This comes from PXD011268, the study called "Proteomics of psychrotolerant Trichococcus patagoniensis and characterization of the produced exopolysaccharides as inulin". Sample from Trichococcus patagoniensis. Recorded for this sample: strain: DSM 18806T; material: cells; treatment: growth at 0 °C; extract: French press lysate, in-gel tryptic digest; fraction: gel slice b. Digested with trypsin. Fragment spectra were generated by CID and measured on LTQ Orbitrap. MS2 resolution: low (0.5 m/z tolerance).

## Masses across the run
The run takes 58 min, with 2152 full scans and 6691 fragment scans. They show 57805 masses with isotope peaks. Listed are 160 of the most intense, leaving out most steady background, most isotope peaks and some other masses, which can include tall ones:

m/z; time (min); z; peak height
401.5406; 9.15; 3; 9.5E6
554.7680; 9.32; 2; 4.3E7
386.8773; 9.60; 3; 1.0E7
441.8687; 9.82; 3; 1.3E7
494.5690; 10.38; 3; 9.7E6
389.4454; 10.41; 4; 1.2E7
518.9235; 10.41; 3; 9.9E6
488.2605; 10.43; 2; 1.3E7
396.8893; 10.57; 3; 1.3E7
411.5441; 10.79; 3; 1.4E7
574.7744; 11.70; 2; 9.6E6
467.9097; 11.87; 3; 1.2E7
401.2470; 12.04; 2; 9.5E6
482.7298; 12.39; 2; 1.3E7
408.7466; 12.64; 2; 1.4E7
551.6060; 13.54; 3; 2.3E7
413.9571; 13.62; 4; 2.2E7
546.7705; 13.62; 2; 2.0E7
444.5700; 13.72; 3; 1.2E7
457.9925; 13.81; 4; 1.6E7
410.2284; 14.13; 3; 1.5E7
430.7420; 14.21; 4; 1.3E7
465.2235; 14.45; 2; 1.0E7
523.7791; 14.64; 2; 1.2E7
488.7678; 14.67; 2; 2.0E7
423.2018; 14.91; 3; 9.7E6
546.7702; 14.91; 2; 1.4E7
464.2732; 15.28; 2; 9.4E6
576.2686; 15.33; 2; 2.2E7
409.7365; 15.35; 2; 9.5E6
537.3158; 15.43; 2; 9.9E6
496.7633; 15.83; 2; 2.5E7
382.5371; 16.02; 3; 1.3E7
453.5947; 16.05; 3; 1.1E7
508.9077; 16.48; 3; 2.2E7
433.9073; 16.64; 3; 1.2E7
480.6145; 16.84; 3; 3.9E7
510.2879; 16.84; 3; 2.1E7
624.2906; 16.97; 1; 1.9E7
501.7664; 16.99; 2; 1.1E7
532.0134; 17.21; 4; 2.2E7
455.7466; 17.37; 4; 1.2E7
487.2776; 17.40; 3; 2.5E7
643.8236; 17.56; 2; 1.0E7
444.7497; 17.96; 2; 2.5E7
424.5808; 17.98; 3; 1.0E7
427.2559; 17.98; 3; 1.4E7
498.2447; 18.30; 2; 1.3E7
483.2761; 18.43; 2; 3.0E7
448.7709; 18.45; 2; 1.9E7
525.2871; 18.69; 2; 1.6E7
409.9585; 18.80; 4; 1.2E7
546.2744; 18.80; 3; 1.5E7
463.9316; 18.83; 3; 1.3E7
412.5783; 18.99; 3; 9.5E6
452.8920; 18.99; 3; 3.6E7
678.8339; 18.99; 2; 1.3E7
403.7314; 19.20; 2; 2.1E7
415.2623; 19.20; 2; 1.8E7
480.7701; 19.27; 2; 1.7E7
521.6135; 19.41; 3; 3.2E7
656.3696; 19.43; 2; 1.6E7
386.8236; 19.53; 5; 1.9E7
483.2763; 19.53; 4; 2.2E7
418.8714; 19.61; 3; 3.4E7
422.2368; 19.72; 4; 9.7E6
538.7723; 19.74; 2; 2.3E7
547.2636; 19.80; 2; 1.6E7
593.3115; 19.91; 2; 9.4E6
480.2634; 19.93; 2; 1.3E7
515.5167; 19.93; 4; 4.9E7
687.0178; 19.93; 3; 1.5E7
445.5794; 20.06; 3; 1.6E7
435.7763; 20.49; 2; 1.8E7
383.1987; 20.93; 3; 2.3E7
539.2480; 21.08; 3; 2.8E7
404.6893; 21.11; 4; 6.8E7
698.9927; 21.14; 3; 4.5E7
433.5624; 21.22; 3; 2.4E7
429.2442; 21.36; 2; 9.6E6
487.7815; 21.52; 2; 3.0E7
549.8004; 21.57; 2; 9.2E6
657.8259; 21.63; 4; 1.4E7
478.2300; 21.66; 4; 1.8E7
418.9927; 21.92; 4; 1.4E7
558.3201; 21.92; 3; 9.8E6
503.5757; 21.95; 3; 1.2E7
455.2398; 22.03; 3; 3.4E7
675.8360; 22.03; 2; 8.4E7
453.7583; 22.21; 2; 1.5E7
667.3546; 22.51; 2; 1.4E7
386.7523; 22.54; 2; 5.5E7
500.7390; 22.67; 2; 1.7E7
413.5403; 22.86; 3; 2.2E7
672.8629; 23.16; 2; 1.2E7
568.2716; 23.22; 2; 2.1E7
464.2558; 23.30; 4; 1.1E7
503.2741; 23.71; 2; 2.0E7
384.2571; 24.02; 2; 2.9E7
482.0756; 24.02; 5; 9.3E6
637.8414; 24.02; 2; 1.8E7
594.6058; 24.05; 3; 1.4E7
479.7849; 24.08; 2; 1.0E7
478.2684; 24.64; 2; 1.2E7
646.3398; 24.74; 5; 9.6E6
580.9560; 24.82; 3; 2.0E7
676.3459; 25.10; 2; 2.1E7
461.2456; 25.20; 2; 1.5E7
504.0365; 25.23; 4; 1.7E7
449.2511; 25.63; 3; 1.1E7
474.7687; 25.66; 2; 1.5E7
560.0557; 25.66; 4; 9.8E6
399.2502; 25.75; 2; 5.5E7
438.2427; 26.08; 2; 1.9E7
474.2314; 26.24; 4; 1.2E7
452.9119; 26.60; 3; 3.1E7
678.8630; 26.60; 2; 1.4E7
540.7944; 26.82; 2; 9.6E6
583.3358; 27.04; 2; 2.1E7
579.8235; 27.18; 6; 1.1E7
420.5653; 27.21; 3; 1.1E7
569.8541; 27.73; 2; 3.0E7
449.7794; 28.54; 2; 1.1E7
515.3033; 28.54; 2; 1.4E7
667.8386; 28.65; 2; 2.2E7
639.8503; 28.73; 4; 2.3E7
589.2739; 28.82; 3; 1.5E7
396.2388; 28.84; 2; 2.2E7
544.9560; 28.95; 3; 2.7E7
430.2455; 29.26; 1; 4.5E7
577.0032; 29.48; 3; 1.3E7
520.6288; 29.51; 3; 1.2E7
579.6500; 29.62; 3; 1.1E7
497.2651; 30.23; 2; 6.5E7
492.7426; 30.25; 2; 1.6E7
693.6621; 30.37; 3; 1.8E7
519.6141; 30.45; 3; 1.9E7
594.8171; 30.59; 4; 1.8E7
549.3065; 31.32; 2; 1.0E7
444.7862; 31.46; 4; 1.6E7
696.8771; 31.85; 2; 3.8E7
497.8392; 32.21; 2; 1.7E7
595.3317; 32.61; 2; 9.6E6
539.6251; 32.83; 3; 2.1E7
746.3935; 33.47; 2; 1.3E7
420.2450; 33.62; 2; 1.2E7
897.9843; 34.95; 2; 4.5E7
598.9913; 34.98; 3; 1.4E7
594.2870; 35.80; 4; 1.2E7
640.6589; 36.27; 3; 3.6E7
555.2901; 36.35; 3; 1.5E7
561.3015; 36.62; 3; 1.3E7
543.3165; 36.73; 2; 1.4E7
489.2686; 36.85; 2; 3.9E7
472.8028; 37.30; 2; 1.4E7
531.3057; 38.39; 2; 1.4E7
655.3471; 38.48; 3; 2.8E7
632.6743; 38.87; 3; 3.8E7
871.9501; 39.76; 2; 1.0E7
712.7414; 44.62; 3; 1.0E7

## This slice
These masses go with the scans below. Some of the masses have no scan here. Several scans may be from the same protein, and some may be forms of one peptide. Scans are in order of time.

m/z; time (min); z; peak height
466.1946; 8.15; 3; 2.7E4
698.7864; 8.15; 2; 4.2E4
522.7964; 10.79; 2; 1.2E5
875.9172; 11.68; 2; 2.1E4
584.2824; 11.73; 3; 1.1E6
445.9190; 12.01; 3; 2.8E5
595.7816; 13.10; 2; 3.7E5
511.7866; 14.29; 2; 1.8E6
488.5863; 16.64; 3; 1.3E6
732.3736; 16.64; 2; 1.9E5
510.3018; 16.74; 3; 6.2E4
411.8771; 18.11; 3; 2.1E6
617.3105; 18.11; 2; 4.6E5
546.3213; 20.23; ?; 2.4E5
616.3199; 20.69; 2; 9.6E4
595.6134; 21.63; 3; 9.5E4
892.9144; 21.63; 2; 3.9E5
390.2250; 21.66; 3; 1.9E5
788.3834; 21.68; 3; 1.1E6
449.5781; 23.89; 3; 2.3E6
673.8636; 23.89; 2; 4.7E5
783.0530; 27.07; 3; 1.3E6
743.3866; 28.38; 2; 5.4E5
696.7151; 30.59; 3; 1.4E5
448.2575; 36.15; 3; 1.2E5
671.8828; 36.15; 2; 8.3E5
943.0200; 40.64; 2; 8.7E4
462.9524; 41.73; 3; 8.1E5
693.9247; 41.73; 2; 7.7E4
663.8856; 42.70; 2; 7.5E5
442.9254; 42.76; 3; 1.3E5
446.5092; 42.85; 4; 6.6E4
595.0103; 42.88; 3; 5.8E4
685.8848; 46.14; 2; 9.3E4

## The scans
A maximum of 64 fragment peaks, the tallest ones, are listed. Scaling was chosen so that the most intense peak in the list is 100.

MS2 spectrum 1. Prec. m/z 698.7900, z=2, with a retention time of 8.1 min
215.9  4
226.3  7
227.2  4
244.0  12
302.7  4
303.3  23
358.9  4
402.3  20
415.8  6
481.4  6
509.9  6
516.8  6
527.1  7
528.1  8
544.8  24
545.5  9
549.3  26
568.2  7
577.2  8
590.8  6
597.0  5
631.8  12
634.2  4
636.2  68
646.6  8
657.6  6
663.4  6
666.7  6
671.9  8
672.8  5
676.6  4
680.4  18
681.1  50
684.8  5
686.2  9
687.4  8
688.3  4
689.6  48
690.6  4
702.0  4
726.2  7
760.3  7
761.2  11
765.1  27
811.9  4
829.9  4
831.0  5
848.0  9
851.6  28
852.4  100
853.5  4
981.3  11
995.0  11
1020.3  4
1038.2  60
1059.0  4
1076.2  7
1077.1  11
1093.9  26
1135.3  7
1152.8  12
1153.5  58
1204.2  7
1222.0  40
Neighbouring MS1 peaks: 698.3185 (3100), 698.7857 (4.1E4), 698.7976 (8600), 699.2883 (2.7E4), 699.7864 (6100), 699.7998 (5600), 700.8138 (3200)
Possible identities:
1. NEDGESESM[Oxidation]VQR, 99%
From: Mannose-1-phosphate guanylyltransferase (C8U37_10250, A0A2T5IQ47)
Matched peaks: 215.9 -> a2, 244.0 -> b2, 303.3 -> y2, 358.9 -> b3, 402.3 -> y3, 527.1 -> b5-H2O, 528.1 -> b5-NH3, 544.8 -> b5, 549.3 -> y4, 577.2 -> y10^2, 636.2 -> y5, 689.6 -> precursor-H2O^2, 761.2 -> b7, 765.1 -> y6, 831.0 -> b8-NH3, 848.0 -> b8, 852.4 -> y7, 853.5 -> y7 13C, 981.3 -> y8, 995.0 -> b9, 1020.3 -> y9-H2O, 1038.2 -> y9, 1076.2 -> b10-H2O, 1135.3 -> y10-H2O, 1153.5 -> y10, 1204.2 -> b11-H2O

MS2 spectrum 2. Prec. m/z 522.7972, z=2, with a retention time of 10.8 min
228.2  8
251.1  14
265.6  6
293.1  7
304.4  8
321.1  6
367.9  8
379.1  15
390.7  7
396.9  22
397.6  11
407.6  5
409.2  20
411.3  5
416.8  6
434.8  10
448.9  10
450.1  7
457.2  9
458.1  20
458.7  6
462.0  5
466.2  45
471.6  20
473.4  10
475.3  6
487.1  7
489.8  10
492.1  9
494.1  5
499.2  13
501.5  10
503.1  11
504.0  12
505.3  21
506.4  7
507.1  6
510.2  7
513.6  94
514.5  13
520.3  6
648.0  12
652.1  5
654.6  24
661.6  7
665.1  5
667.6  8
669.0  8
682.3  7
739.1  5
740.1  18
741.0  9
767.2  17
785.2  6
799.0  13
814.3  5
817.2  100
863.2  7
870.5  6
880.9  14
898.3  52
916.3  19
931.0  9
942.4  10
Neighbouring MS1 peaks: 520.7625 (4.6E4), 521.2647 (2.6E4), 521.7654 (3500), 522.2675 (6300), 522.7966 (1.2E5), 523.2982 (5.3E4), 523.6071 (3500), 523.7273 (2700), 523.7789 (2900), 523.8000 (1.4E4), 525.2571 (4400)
Possible identities:
1. LNYEKHLK, 99%
From: Ribonucleoside-triphosphate reductase class III catalytic subunit (C8U37_11194, A0A2T5IJN1)
Matched peaks: 379.1 -> y3-H2O, 396.9 -> y3, 409.2 -> y6^2, 466.2 -> y7^2, 503.1 -> b4-NH3, 507.1 -> y4-H2O, 513.6 -> precursor-H2O^2, 648.0 -> b5, 767.2 -> b6-H2O, 785.2 -> b6, 817.2 -> y6, 898.3 -> b7

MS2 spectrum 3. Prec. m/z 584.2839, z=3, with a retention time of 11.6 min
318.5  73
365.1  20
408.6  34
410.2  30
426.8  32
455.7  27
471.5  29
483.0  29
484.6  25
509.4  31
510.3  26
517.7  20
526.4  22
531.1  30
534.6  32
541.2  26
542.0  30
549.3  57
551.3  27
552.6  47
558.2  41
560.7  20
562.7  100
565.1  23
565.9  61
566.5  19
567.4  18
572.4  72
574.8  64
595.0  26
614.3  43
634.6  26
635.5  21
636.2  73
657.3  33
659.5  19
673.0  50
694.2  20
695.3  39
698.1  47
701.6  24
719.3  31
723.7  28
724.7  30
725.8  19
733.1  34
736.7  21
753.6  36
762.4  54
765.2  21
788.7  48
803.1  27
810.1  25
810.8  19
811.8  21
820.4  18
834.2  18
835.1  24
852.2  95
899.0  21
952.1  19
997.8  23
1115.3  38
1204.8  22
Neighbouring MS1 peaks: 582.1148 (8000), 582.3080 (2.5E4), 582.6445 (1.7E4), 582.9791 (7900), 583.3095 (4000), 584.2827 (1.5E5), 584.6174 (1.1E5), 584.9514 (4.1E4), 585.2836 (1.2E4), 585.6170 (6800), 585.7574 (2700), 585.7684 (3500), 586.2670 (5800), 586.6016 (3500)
Against scan 1, the neutral mass is about 354.26 Da heavier. The peaks in common include scan 1's y4, y5, y6 and y7. Moved by the same mass: that scan's b7 to 1115.3 (b10 here).
Possible identities:
1. LLKNEDGESESM[Oxidation]VQR, 99%
From: Mannose-1-phosphate guanylyltransferase (C8U37_10250, A0A2T5IQ47)
Matched peaks: 426.8 -> y7^2, 531.1 -> y4-H2O, 549.3 -> y4, 558.2 -> b10^2, 636.2 -> y5, 695.3 -> b6-H2O, 724.7 -> b13^2, 765.2 -> y6, 788.7 -> b14^2, 852.2 -> y7, 1115.3 -> b10

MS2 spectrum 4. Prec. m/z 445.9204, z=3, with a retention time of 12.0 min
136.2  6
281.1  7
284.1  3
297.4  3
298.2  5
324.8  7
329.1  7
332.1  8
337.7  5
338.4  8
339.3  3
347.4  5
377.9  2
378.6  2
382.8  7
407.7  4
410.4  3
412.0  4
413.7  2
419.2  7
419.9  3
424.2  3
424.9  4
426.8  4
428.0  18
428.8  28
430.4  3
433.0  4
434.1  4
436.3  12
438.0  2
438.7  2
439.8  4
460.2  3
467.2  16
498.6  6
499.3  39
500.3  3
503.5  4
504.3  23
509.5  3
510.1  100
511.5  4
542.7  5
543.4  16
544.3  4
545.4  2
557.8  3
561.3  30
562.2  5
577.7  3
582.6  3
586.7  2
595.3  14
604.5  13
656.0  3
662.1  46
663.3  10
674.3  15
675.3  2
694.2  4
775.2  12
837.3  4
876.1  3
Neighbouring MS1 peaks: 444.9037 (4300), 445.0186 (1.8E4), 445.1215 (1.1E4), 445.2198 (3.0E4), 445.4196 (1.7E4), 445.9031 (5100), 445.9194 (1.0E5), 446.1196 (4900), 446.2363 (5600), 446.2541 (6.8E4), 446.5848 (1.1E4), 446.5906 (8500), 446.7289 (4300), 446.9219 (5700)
Possible identities:
1. RGDVAYITKGQK, 99%
From: Mannose-1-phosphate guanylyltransferase (C8U37_10250, A0A2T5IQ47)
Matched peaks: 332.1 -> y3, 337.7 -> y6^2, 419.2 -> y7^2, 428.0 -> b4, 438.7 -> b8^2, 460.2 -> y4, 499.3 -> b5, 500.3 -> b5 13C, 504.3 -> y9^2, 561.3 -> y5, 562.2 -> y5 13C, 595.3 -> b11^2, 662.1 -> b6, 663.3 -> b6 13C, 674.3 -> y6, 675.3 -> y6 13C, 775.2 -> b7, 837.3 -> y7

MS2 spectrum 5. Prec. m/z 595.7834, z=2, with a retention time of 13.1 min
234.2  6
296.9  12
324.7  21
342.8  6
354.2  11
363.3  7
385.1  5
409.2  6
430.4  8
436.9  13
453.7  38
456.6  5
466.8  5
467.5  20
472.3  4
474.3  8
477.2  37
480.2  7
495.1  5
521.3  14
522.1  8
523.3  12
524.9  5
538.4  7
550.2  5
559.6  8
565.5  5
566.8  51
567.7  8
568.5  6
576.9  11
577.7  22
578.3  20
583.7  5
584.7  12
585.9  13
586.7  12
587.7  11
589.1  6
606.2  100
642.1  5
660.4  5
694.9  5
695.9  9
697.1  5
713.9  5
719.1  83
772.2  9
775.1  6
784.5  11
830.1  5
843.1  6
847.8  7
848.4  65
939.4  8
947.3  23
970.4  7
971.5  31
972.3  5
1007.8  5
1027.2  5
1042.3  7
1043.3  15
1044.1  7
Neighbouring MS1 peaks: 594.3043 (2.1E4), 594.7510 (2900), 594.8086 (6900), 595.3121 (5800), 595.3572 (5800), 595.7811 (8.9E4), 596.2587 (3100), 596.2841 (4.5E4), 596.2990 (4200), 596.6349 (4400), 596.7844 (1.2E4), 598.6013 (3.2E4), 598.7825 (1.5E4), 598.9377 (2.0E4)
Possible identities:
1. ENVEIENESK, 99%
From: Protein translocase subunit SecA (secA, A0A2T5IMH3)
Matched peaks: 234.2 -> y2, 363.3 -> y3, 472.3 -> b4, 474.3 -> y8^2, 477.2 -> y4, 586.7 -> precursor-H2O^2, 589.1 -> y5-NH3, 606.2 -> y5, 697.1 -> b6-NH3, 719.1 -> y6, 848.4 -> y7, 939.4 -> b8-H2O, 947.3 -> y8

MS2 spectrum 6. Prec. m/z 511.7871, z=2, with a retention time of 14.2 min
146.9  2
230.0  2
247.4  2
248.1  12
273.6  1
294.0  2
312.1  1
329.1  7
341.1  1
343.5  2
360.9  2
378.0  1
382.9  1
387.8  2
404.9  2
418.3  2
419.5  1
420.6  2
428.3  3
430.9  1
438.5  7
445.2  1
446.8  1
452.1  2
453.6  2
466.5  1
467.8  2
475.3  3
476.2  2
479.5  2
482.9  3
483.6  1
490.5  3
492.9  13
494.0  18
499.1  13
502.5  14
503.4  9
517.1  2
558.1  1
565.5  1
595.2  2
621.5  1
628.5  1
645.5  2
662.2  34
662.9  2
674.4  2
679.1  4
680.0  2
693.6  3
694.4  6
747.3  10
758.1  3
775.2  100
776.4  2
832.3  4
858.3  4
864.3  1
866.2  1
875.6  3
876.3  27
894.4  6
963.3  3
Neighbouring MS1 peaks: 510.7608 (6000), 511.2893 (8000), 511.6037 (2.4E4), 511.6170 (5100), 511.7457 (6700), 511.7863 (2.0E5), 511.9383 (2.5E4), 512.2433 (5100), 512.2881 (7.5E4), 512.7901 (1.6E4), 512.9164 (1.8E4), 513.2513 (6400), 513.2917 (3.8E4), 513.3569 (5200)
Against scan 4, the neutral mass is about 313.18 Da lighter. Shared peaks include that scan's b4, b5, b6 and b7. Moved by the same mass: that scan's y4 to 146.9 (y1 here), y5 to 248.1 (y2 here).
Possible identities:
1. RGDVAYITK, 99%
From: Mannose-1-phosphate guanylyltransferase (C8U37_10250, A0A2T5IQ47)
Matched peaks: 146.9 -> y1, 248.1 -> y2, 329.1 -> b3, 428.3 -> b4, 499.1 -> b5, 502.5 -> precursor-H2O^2, 662.2 -> b6, 694.4 -> y6, 747.3 -> a7, 775.2 -> b7, 858.3 -> b8-H2O, 876.3 -> b8

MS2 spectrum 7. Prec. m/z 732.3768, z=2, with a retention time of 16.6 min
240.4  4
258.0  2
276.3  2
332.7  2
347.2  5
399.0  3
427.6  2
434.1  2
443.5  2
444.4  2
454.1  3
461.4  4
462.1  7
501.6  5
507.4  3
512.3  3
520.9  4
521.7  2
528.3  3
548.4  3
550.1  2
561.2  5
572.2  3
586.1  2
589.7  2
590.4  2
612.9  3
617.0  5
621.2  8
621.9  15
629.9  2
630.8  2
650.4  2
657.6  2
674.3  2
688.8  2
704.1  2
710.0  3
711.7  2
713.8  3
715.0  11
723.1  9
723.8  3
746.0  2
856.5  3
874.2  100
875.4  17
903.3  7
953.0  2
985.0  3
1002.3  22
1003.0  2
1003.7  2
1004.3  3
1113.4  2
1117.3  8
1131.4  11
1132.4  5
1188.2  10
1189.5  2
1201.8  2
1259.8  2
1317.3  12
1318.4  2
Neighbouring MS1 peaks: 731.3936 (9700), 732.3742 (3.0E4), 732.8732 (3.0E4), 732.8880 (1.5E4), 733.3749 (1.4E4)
Possible identities:
1. GFQEKPSETLAEK, 99%
From: Mannose-1-phosphate guanylyltransferase (C8U37_10250, A0A2T5IQ47)
Matched peaks: 258.0 -> y2-H2O, 462.1 -> b4, 501.6 -> y9^2, 561.2 -> y5, 572.2 -> b5-H2O, 621.2 -> y11-H2O^2, 723.1 -> precursor-H2O^2, 874.2 -> y8, 875.4 -> y8 13C, 903.3 -> b8, 1002.3 -> y9, 1004.3 -> b9, 1113.4 -> y10-H2O, 1117.3 -> b10, 1131.4 -> y10, 1132.4 -> y10 13C, 1188.2 -> b11, 1317.3 -> b12, 1318.4 -> b12 13C

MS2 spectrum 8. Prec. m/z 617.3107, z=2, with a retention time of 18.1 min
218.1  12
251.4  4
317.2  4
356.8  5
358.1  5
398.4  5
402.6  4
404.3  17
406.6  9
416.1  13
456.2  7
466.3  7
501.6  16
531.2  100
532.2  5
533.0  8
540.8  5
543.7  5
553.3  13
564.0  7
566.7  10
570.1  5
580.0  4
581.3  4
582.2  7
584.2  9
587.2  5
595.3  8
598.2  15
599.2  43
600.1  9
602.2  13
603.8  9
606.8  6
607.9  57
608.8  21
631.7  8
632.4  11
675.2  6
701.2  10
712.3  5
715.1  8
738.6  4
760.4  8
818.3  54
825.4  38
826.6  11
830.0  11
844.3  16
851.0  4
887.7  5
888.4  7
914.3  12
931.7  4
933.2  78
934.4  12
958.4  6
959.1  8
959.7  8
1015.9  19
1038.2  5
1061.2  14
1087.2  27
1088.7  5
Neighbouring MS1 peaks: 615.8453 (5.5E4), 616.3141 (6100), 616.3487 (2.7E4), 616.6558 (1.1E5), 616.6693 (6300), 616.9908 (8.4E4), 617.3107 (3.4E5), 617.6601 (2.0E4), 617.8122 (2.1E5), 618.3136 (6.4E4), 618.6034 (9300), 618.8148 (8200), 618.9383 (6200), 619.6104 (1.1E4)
Possible identities:
1. TAKDWVEGEAK, 99%
From: Ribonucleoside-triphosphate reductase class III catalytic subunit (C8U37_11194, A0A2T5IJN1)
Matched peaks: 218.1 -> y2, 404.3 -> y4, 416.1 -> b4, 531.2 -> y9^2, 533.0 -> y5, 566.7 -> y10^2, 584.2 -> b5-H2O, 602.2 -> b5, 607.9 -> precursor-H2O^2, 632.4 -> y6, 701.2 -> b6, 818.3 -> y7, 830.0 -> b7, 933.2 -> y8, 1061.2 -> y9, 1087.2 -> b10

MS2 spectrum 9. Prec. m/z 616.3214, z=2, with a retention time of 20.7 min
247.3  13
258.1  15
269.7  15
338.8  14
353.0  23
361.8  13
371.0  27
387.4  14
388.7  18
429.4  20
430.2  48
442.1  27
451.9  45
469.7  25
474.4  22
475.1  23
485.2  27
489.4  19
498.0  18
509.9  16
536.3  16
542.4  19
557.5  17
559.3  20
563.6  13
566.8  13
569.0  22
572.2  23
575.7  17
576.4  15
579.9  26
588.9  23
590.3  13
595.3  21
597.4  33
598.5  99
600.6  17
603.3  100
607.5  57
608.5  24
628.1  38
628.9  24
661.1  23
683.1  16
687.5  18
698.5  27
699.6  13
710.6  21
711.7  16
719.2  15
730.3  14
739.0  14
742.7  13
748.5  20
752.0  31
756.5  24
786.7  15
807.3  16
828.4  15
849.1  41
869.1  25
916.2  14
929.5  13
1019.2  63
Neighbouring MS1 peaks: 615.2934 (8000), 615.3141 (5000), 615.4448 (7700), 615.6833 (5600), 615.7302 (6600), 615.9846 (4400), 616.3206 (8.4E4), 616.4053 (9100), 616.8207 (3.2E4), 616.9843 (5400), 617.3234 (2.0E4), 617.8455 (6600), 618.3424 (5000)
Possible identities: unknown

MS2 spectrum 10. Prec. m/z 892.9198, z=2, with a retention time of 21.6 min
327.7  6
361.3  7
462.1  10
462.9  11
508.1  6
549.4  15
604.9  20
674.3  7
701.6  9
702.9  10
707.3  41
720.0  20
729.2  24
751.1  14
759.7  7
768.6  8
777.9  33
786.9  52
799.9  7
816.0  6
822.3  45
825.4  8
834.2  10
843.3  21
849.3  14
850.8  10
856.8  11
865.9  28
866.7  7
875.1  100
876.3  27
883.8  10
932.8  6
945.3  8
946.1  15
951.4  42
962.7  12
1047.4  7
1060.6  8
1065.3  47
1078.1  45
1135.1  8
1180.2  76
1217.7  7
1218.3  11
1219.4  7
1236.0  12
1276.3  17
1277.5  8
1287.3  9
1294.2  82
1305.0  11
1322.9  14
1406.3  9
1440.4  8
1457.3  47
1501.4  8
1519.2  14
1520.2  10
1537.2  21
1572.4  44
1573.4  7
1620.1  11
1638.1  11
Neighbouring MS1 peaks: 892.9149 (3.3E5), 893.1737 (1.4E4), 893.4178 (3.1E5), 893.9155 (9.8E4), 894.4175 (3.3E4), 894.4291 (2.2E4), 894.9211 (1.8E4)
Possible identities:
1. VLDYNDNEDGTSTLTK, 99%
From: Mannose-1-phosphate guanylyltransferase (C8U37_10250, A0A2T5IQ47)
Matched peaks: 327.7 -> b3, 361.3 -> y3, 462.1 -> y4, 462.9 -> a4, 604.9 -> b5, 702.9 -> b6-NH3, 707.3 -> y7, 720.0 -> b6, 729.2 -> y13^2, 786.9 -> y14^2, 816.0 -> b7-H2O, 822.3 -> y8, 834.2 -> b7, 843.3 -> y15^2, 883.8 -> precursor-H2O^2, 946.1 -> b8-NH3, 951.4 -> y9, 1047.4 -> y10-H2O, 1065.3 -> y10, 1078.1 -> b9, 1135.1 -> b10, 1180.2 -> y11, 1218.3 -> b11-H2O, 1219.4 -> b11-H2O 13C, 1236.0 -> b11, 1276.3 -> y12-H2O, 1277.5 -> y12-H2O 13C, 1294.2 -> y12, 1406.3 -> b13-H2O, 1440.4 -> y13-NH3, 1457.3 -> y13, 1537.2 -> b14, 1572.4 -> y14, 1573.4 -> y14 13C

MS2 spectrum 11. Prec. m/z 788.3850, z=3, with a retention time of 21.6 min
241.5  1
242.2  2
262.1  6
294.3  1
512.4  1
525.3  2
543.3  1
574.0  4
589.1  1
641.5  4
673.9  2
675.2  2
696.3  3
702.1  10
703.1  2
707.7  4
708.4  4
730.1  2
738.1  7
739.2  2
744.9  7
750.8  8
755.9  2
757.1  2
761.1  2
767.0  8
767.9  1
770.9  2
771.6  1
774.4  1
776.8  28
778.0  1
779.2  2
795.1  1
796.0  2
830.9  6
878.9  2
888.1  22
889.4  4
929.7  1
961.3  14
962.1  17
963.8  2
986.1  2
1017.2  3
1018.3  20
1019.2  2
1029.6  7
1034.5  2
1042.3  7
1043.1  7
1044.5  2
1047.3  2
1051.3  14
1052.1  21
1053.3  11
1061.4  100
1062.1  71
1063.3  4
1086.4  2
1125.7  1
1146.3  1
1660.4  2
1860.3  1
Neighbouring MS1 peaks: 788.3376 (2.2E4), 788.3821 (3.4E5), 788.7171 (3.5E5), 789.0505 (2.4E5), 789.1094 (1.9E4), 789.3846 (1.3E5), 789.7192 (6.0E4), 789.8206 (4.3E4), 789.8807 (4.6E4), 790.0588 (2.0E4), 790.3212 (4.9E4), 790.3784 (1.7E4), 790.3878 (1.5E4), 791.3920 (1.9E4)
Possible identities:
1. IQSLM[Oxidation]NADQSIVNENANKDSR, 99%
From: Ribonucleoside-triphosphate reductase class III catalytic subunit (C8U37_11194, A0A2T5IJN1)
Matched peaks: 242.2 -> b2, 262.1 -> y2, 574.0 -> y10^2, 641.5 -> y17^3, 702.1 -> y19-H2O^3, 738.1 -> y13^2, 750.8 -> y20^3, 830.9 -> y15^2, 888.1 -> y16^2, 889.4 -> b8, 961.3 -> y17^2, 1017.2 -> b9, 1018.3 -> y18^2, 1029.6 -> y9-H2O, 1051.3 -> b19^2, 1061.4 -> y19^2

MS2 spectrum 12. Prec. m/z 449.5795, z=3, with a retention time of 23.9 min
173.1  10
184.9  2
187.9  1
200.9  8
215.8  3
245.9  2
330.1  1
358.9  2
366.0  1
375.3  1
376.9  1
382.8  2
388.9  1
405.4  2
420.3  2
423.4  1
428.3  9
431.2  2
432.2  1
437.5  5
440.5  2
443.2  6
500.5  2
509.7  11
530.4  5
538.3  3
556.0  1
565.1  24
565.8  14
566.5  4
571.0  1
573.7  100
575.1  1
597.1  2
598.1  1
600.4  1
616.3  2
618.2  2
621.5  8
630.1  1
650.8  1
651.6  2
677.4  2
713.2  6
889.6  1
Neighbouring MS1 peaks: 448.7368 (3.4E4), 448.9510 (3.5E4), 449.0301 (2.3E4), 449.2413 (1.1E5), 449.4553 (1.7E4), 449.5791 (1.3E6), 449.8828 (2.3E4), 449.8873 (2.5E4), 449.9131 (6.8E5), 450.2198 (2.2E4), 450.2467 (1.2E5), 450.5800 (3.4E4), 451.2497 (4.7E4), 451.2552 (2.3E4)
Possible identities:
1. SLQELVESDKAK, 99%
From: Mannose-1-phosphate guanylyltransferase (C8U37_10250, A0A2T5IQ47)
Matched peaks: 173.1 -> a2, 443.2 -> y4-H2O, 509.7 -> y9^2, 565.8 -> b10^2, 573.7 -> y10^2, 621.5 -> y11-H2O^2, 677.4 -> y6

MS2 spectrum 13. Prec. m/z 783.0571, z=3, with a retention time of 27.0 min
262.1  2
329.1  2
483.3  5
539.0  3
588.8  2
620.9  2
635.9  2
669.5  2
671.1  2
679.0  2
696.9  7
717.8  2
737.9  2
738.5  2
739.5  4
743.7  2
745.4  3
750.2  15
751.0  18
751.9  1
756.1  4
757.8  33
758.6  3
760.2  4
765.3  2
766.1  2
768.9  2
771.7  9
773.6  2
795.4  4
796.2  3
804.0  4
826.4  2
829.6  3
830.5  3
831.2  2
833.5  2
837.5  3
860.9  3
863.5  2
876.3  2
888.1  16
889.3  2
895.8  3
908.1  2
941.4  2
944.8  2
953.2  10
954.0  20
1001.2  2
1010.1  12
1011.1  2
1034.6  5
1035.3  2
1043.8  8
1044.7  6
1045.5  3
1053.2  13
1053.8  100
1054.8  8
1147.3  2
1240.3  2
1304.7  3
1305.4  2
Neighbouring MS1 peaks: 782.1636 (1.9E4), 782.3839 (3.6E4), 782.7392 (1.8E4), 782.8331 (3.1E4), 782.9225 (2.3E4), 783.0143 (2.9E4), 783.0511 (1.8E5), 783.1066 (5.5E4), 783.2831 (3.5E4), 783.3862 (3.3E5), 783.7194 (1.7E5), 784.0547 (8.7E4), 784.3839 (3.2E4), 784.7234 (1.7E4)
Relative to scan 11, this peptide measures about 15.98 Da lighter. Recurring here: that scan's y2 and y16^2. Moved by the same mass, divided by the ion's charge: that scan's y17^2 to 953.2, y18^2 to 1010.1, y19^2 to 1053.8.
Possible identities:
1. IQSLMNADQSIVNENANKDSR, 99%
From: Ribonucleoside-triphosphate reductase class III catalytic subunit (C8U37_11194, A0A2T5IJN1)
Matched peaks: 262.1 -> y2, 758.6 -> b7, 795.4 -> y14^2, 829.6 -> b15^2, 888.1 -> y16^2, 953.2 -> y17^2, 1010.1 -> y18^2, 1034.6 -> b19-H2O^2, 1043.8 -> b19^2, 1053.8 -> y19^2

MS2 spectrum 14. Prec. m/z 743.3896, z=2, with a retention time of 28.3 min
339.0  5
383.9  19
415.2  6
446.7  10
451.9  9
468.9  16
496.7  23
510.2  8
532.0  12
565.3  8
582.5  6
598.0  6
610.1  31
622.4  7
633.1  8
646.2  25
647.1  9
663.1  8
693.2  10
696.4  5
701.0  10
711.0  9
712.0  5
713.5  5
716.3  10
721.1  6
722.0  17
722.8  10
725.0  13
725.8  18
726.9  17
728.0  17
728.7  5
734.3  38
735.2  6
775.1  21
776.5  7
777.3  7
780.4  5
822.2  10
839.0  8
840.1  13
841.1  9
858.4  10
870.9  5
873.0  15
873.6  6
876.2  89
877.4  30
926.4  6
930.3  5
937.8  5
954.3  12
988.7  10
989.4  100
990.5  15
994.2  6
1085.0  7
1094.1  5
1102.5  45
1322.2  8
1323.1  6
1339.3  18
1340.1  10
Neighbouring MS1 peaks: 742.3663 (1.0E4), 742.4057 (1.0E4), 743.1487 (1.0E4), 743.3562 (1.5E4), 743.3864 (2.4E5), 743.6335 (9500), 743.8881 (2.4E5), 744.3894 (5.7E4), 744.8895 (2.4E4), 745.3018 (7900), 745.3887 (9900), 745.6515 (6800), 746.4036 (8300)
Possible identities:
1. YGYILTENGTGAVK, 99%
From: Mannose-1-phosphate guanylyltransferase (C8U37_10250, A0A2T5IQ47)
Matched peaks: 383.9 -> b3, 532.0 -> y6, 610.1 -> b5, 633.1 -> y12^2, 646.2 -> y7, 647.1 -> y7 13C, 693.2 -> b6-H2O, 711.0 -> b6, 712.0 -> b6 13C, 734.3 -> precursor-H2O^2, 775.1 -> y8, 822.2 -> b7-H2O, 840.1 -> b7, 876.2 -> y9, 877.4 -> y9 13C, 926.4 -> a8, 954.3 -> b8, 989.4 -> y10, 990.5 -> y10 13C, 994.2 -> b9-NH3, 1102.5 -> y11, 1339.3 -> b13, 1340.1 -> b13 13C

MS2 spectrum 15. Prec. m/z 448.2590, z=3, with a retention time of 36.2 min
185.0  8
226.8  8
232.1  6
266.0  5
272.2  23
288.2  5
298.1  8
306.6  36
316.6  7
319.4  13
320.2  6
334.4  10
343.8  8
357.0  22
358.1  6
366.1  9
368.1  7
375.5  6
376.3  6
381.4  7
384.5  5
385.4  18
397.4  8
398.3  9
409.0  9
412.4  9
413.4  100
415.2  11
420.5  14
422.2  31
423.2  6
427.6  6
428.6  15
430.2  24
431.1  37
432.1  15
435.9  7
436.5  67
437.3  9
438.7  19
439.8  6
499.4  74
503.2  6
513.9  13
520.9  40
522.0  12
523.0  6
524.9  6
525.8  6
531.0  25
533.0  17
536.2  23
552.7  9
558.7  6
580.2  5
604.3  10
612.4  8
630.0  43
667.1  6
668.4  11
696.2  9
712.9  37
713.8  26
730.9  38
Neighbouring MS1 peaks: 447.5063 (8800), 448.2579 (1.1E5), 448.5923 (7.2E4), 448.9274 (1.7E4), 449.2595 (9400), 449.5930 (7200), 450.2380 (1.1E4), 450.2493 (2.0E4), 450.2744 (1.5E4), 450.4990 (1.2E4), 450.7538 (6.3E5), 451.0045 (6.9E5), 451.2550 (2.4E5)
Possible identities:
1. M[Oxidation]NLGVVTLNIPR, 99%
From: Ribonucleoside-triphosphate reductase class III catalytic subunit (C8U37_11194, A0A2T5IJN1)
Matched peaks: 272.2 -> y2, 306.6 -> b6-H2O^2 or y5^2, 366.1 -> b7^2, 385.4 -> y3, 415.2 -> b4-NH3, 499.4 -> y4, 536.2 -> b10^2, 612.4 -> y5

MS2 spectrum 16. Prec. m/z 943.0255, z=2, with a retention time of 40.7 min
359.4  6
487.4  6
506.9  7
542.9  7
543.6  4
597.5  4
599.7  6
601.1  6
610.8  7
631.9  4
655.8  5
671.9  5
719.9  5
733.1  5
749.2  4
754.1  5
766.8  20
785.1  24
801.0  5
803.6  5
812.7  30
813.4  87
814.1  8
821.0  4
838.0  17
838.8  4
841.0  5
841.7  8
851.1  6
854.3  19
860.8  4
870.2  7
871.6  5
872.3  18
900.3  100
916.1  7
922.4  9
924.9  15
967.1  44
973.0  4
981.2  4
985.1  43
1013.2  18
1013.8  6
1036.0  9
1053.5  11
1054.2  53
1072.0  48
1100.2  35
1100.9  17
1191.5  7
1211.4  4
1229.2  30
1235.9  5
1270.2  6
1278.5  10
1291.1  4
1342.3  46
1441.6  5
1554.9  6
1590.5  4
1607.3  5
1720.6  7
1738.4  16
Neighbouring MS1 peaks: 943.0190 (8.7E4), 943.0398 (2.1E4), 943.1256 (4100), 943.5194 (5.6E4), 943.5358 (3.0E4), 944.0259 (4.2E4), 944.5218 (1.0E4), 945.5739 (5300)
Possible identities:
1. ALGSDVLESLSPTQQVIK, 99%
From: Signal recognition particle protein (ffh, A0A2T5IAF9)
Matched peaks: 506.9 -> y9^2, 542.9 -> b6, 785.1 -> b8, 813.4 -> y7, 841.7 -> y16-H2O^2, 854.3 -> b9-H2O, 872.3 -> b9, 900.3 -> y8, 967.1 -> b10-H2O, 985.1 -> b10, 1013.2 -> y9, 1054.2 -> b11-H2O, 1100.2 -> y10, 1211.4 -> y11-H2O, 1229.2 -> y11, 1270.2 -> b13, 1342.3 -> y12, 1441.6 -> y13, 1720.6 -> b17-H2O, 1738.4 -> b17

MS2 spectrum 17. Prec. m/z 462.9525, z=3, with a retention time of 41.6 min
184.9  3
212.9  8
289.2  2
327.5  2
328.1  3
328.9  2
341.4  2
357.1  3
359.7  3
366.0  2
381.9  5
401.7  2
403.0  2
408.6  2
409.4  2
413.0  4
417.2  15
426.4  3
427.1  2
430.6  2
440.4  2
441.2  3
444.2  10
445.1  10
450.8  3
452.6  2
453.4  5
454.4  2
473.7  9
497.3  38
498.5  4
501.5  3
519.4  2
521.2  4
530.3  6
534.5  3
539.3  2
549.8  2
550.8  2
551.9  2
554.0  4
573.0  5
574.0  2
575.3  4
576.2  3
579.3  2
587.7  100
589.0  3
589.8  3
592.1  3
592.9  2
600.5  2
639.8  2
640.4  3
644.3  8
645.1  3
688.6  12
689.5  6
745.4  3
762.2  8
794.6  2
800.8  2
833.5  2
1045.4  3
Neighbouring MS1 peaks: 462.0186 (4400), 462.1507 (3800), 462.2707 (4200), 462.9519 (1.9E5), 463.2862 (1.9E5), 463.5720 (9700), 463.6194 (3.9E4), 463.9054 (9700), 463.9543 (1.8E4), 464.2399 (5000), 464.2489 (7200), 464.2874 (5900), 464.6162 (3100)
Possible identities:
1. VIDLLAPYLKGGK, 99%
From: ATP synthase subunit beta (atpD, A0A2T5IN88)
Matched peaks: 212.9 -> b2, 328.1 -> b3, 417.2 -> y8^2, 441.2 -> b4, 473.7 -> y9^2, 530.3 -> y10^2, 554.0 -> b5, 587.7 -> y11^2, 592.1 -> b11^2, 644.3 -> y12^2, 762.2 -> y7

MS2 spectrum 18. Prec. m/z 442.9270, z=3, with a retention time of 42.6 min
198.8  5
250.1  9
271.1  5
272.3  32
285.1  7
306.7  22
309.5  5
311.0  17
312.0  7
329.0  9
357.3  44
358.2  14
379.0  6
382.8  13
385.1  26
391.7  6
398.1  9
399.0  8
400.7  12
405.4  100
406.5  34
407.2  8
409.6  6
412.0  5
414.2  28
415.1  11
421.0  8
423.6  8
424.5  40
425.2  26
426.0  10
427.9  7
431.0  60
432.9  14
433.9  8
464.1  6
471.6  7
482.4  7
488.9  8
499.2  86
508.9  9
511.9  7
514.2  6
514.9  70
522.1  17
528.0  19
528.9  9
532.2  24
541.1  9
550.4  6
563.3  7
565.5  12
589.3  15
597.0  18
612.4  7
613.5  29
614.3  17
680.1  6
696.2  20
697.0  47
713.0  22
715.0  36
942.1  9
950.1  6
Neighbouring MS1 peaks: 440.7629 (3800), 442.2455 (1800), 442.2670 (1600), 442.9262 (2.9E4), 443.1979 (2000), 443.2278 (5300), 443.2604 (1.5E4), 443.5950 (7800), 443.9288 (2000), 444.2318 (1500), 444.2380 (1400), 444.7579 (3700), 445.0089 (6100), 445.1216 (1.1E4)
Against scan 15, the neutral mass is about 16.00 Da lighter. The peaks in common include that scan's y2, y3, y4 and y5. Shifted by that mass, divided by the ion's charge: scan 15's b10^2 to 528.0.
Possible identities:
1. MNLGVVTLNIPR, 99%
From: Ribonucleoside-triphosphate reductase class III catalytic subunit (C8U37_11194, A0A2T5IJN1)
Matched peaks: 250.1 -> y4^2, 272.3 -> y2, 306.7 -> y5^2, 357.3 -> y6^2, 385.1 -> y3, 471.6 -> b9^2, 499.2 -> y4, 528.0 -> b10^2, 541.1 -> y10^2, 612.4 -> y5, 614.3 -> b6

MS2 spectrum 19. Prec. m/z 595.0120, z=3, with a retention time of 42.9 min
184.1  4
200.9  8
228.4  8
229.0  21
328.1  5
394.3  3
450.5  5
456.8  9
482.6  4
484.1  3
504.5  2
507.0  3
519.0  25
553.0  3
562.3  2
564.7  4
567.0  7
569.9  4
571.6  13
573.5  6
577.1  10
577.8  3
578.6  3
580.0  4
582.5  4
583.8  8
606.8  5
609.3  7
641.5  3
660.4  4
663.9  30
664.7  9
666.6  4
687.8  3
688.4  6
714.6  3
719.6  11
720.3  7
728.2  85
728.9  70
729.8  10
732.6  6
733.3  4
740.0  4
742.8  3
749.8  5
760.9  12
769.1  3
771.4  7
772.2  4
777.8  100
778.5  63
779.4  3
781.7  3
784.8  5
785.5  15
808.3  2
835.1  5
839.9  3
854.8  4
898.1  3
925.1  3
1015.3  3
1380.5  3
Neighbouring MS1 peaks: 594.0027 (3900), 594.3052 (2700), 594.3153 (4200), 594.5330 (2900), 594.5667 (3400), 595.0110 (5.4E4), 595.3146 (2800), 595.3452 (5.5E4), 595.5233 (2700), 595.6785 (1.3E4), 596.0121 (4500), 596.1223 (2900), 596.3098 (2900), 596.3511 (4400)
Possible identities:
1. DLVENAIQIVEKQKR, 99%
From: ATP-dependent protease ATPase subunit HslU (hslU, A0A2T5IKV0)
Matched peaks: 200.9 -> a2, 229.0 -> b2, 328.1 -> b3, 394.3 -> y6^2, 519.0 -> y13^3, 571.6 -> y9^2, 606.8 -> y10^2, 663.9 -> y11^2, 688.4 -> y5, 719.6 -> y12-H2O^2, 728.2 -> y12^2, 777.8 -> y13^2

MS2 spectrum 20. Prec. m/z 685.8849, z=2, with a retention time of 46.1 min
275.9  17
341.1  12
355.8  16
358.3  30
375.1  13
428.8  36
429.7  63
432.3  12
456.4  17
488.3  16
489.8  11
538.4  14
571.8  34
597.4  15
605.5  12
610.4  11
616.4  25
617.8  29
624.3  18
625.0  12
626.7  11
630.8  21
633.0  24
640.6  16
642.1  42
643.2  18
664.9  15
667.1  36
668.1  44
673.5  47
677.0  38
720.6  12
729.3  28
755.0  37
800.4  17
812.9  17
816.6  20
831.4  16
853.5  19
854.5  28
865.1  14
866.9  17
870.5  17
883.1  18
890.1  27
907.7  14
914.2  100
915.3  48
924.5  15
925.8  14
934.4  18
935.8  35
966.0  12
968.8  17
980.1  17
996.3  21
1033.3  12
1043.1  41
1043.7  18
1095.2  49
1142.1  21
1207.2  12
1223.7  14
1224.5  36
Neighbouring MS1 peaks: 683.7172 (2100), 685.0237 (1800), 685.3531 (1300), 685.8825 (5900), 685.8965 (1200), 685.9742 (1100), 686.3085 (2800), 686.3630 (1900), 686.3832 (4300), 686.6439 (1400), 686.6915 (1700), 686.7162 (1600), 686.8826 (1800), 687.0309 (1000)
Possible identities:
1. DLVENAIQIVEK, 99%
From: ATP-dependent protease ATPase subunit HslU (hslU, A0A2T5IKV0)
Matched peaks: 275.9 -> y2, 375.1 -> y3, 488.3 -> y4, 571.8 -> y10^2, 642.1 -> b6, 643.2 -> b6 13C, 677.0 -> precursor-H2O^2, 729.3 -> y6, 755.0 -> b7, 800.4 -> y7, 865.1 -> b8-H2O, 883.1 -> b8, 914.2 -> y8, 915.3 -> y8 13C, 996.3 -> b9, 1095.2 -> b10, 1224.5 -> b11

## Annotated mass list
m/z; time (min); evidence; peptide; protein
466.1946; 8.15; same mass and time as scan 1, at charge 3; NEDGESESM[Oxidation]VQR; Mannose-1-phosphate guanylyltransferase (A0A2T5IQ47)
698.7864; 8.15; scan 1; NEDGESESM[Oxidation]VQR; Mannose-1-phosphate guanylyltransferase (A0A2T5IQ47)
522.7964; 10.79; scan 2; LNYEKHLK; Ribonucleoside-triphosphate reductase class III catalytic subunit (A0A2T5IJN1)
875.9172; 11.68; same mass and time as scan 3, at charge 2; LLKNEDGESESM[Oxidation]VQR; Mannose-1-phosphate guanylyltransferase (A0A2T5IQ47)
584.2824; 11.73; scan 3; LLKNEDGESESM[Oxidation]VQR; Mannose-1-phosphate guanylyltransferase (A0A2T5IQ47)
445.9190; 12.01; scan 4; RGDVAYITKGQK; Mannose-1-phosphate guanylyltransferase (A0A2T5IQ47)
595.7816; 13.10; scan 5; ENVEIENESK; secA
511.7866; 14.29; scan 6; RGDVAYITK; Mannose-1-phosphate guanylyltransferase (A0A2T5IQ47)
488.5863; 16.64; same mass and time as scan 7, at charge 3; GFQEKPSETLAEK; Mannose-1-phosphate guanylyltransferase (A0A2T5IQ47)
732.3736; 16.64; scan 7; GFQEKPSETLAEK; Mannose-1-phosphate guanylyltransferase (A0A2T5IQ47)
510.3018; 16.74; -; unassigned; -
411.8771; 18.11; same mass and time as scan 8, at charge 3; TAKDWVEGEAK; Ribonucleoside-triphosphate reductase class III catalytic subunit (A0A2T5IJN1)
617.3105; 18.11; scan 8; TAKDWVEGEAK; Ribonucleoside-triphosphate reductase class III catalytic subunit (A0A2T5IJN1)
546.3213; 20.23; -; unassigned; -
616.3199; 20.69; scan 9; unassigned; -
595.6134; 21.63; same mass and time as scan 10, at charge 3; VLDYNDNEDGTSTLTK; Mannose-1-phosphate guanylyltransferase (A0A2T5IQ47)
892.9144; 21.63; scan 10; VLDYNDNEDGTSTLTK; Mannose-1-phosphate guanylyltransferase (A0A2T5IQ47)
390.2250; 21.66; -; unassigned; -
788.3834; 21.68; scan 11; IQSLM[Oxidation]NADQSIVNENANKDSR; Ribonucleoside-triphosphate reductase class III catalytic subunit (A0A2T5IJN1)
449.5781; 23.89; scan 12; SLQELVESDKAK; Mannose-1-phosphate guanylyltransferase (A0A2T5IQ47)
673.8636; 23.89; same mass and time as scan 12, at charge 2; SLQELVESDKAK; Mannose-1-phosphate guanylyltransferase (A0A2T5IQ47)
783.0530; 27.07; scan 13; IQSLMNADQSIVNENANKDSR; Ribonucleoside-triphosphate reductase class III catalytic subunit (A0A2T5IJN1)
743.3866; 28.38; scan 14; YGYILTENGTGAVK; Mannose-1-phosphate guanylyltransferase (A0A2T5IQ47)
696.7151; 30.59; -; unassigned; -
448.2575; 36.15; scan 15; M[Oxidation]NLGVVTLNIPR; Ribonucleoside-triphosphate reductase class III catalytic subunit (A0A2T5IJN1)
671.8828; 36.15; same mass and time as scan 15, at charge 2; M[Oxidation]NLGVVTLNIPR; Ribonucleoside-triphosphate reductase class III catalytic subunit (A0A2T5IJN1)
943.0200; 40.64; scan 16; ALGSDVLESLSPTQQVIK; ffh
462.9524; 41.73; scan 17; VIDLLAPYLKGGK; atpD
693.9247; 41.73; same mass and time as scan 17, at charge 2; VIDLLAPYLKGGK; atpD
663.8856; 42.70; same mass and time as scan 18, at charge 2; MNLGVVTLNIPR; Ribonucleoside-triphosphate reductase class III catalytic subunit (A0A2T5IJN1)
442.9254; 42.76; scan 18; MNLGVVTLNIPR; Ribonucleoside-triphosphate reductase class III catalytic subunit (A0A2T5IJN1)
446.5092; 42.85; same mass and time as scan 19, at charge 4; DLVENAIQIVEKQKR; hslU
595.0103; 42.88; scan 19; DLVENAIQIVEKQKR; hslU
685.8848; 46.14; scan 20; DLVENAIQIVEK; hslU

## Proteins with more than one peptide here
- Scans 1, 3, 4, 6, 7, 10, 12 and 14: 8 peptides of Mannose-1-phosphate guanylyltransferase (C8U37_10250, A0A2T5IQ47). These scans cover residues 29-43, 130-141, 156-182, 341-356 and 398-409 of its 442 residues.
- Scans 2, 8, 11, 13, 15 and 18: 4 peptides of Ribonucleoside-triphosphate reductase class III catalytic subunit (C8U37_11194, A0A2T5IJN1). These scans cover residues 129-149, 263-281 and 431-442 of its 740 residues.
- Scans 19 and 20: 2 peptides of ATP-dependent protease ATPase subunit HslU (hslU, A0A2T5IKV0). These scans cover residues 105-119 of its 469 residues.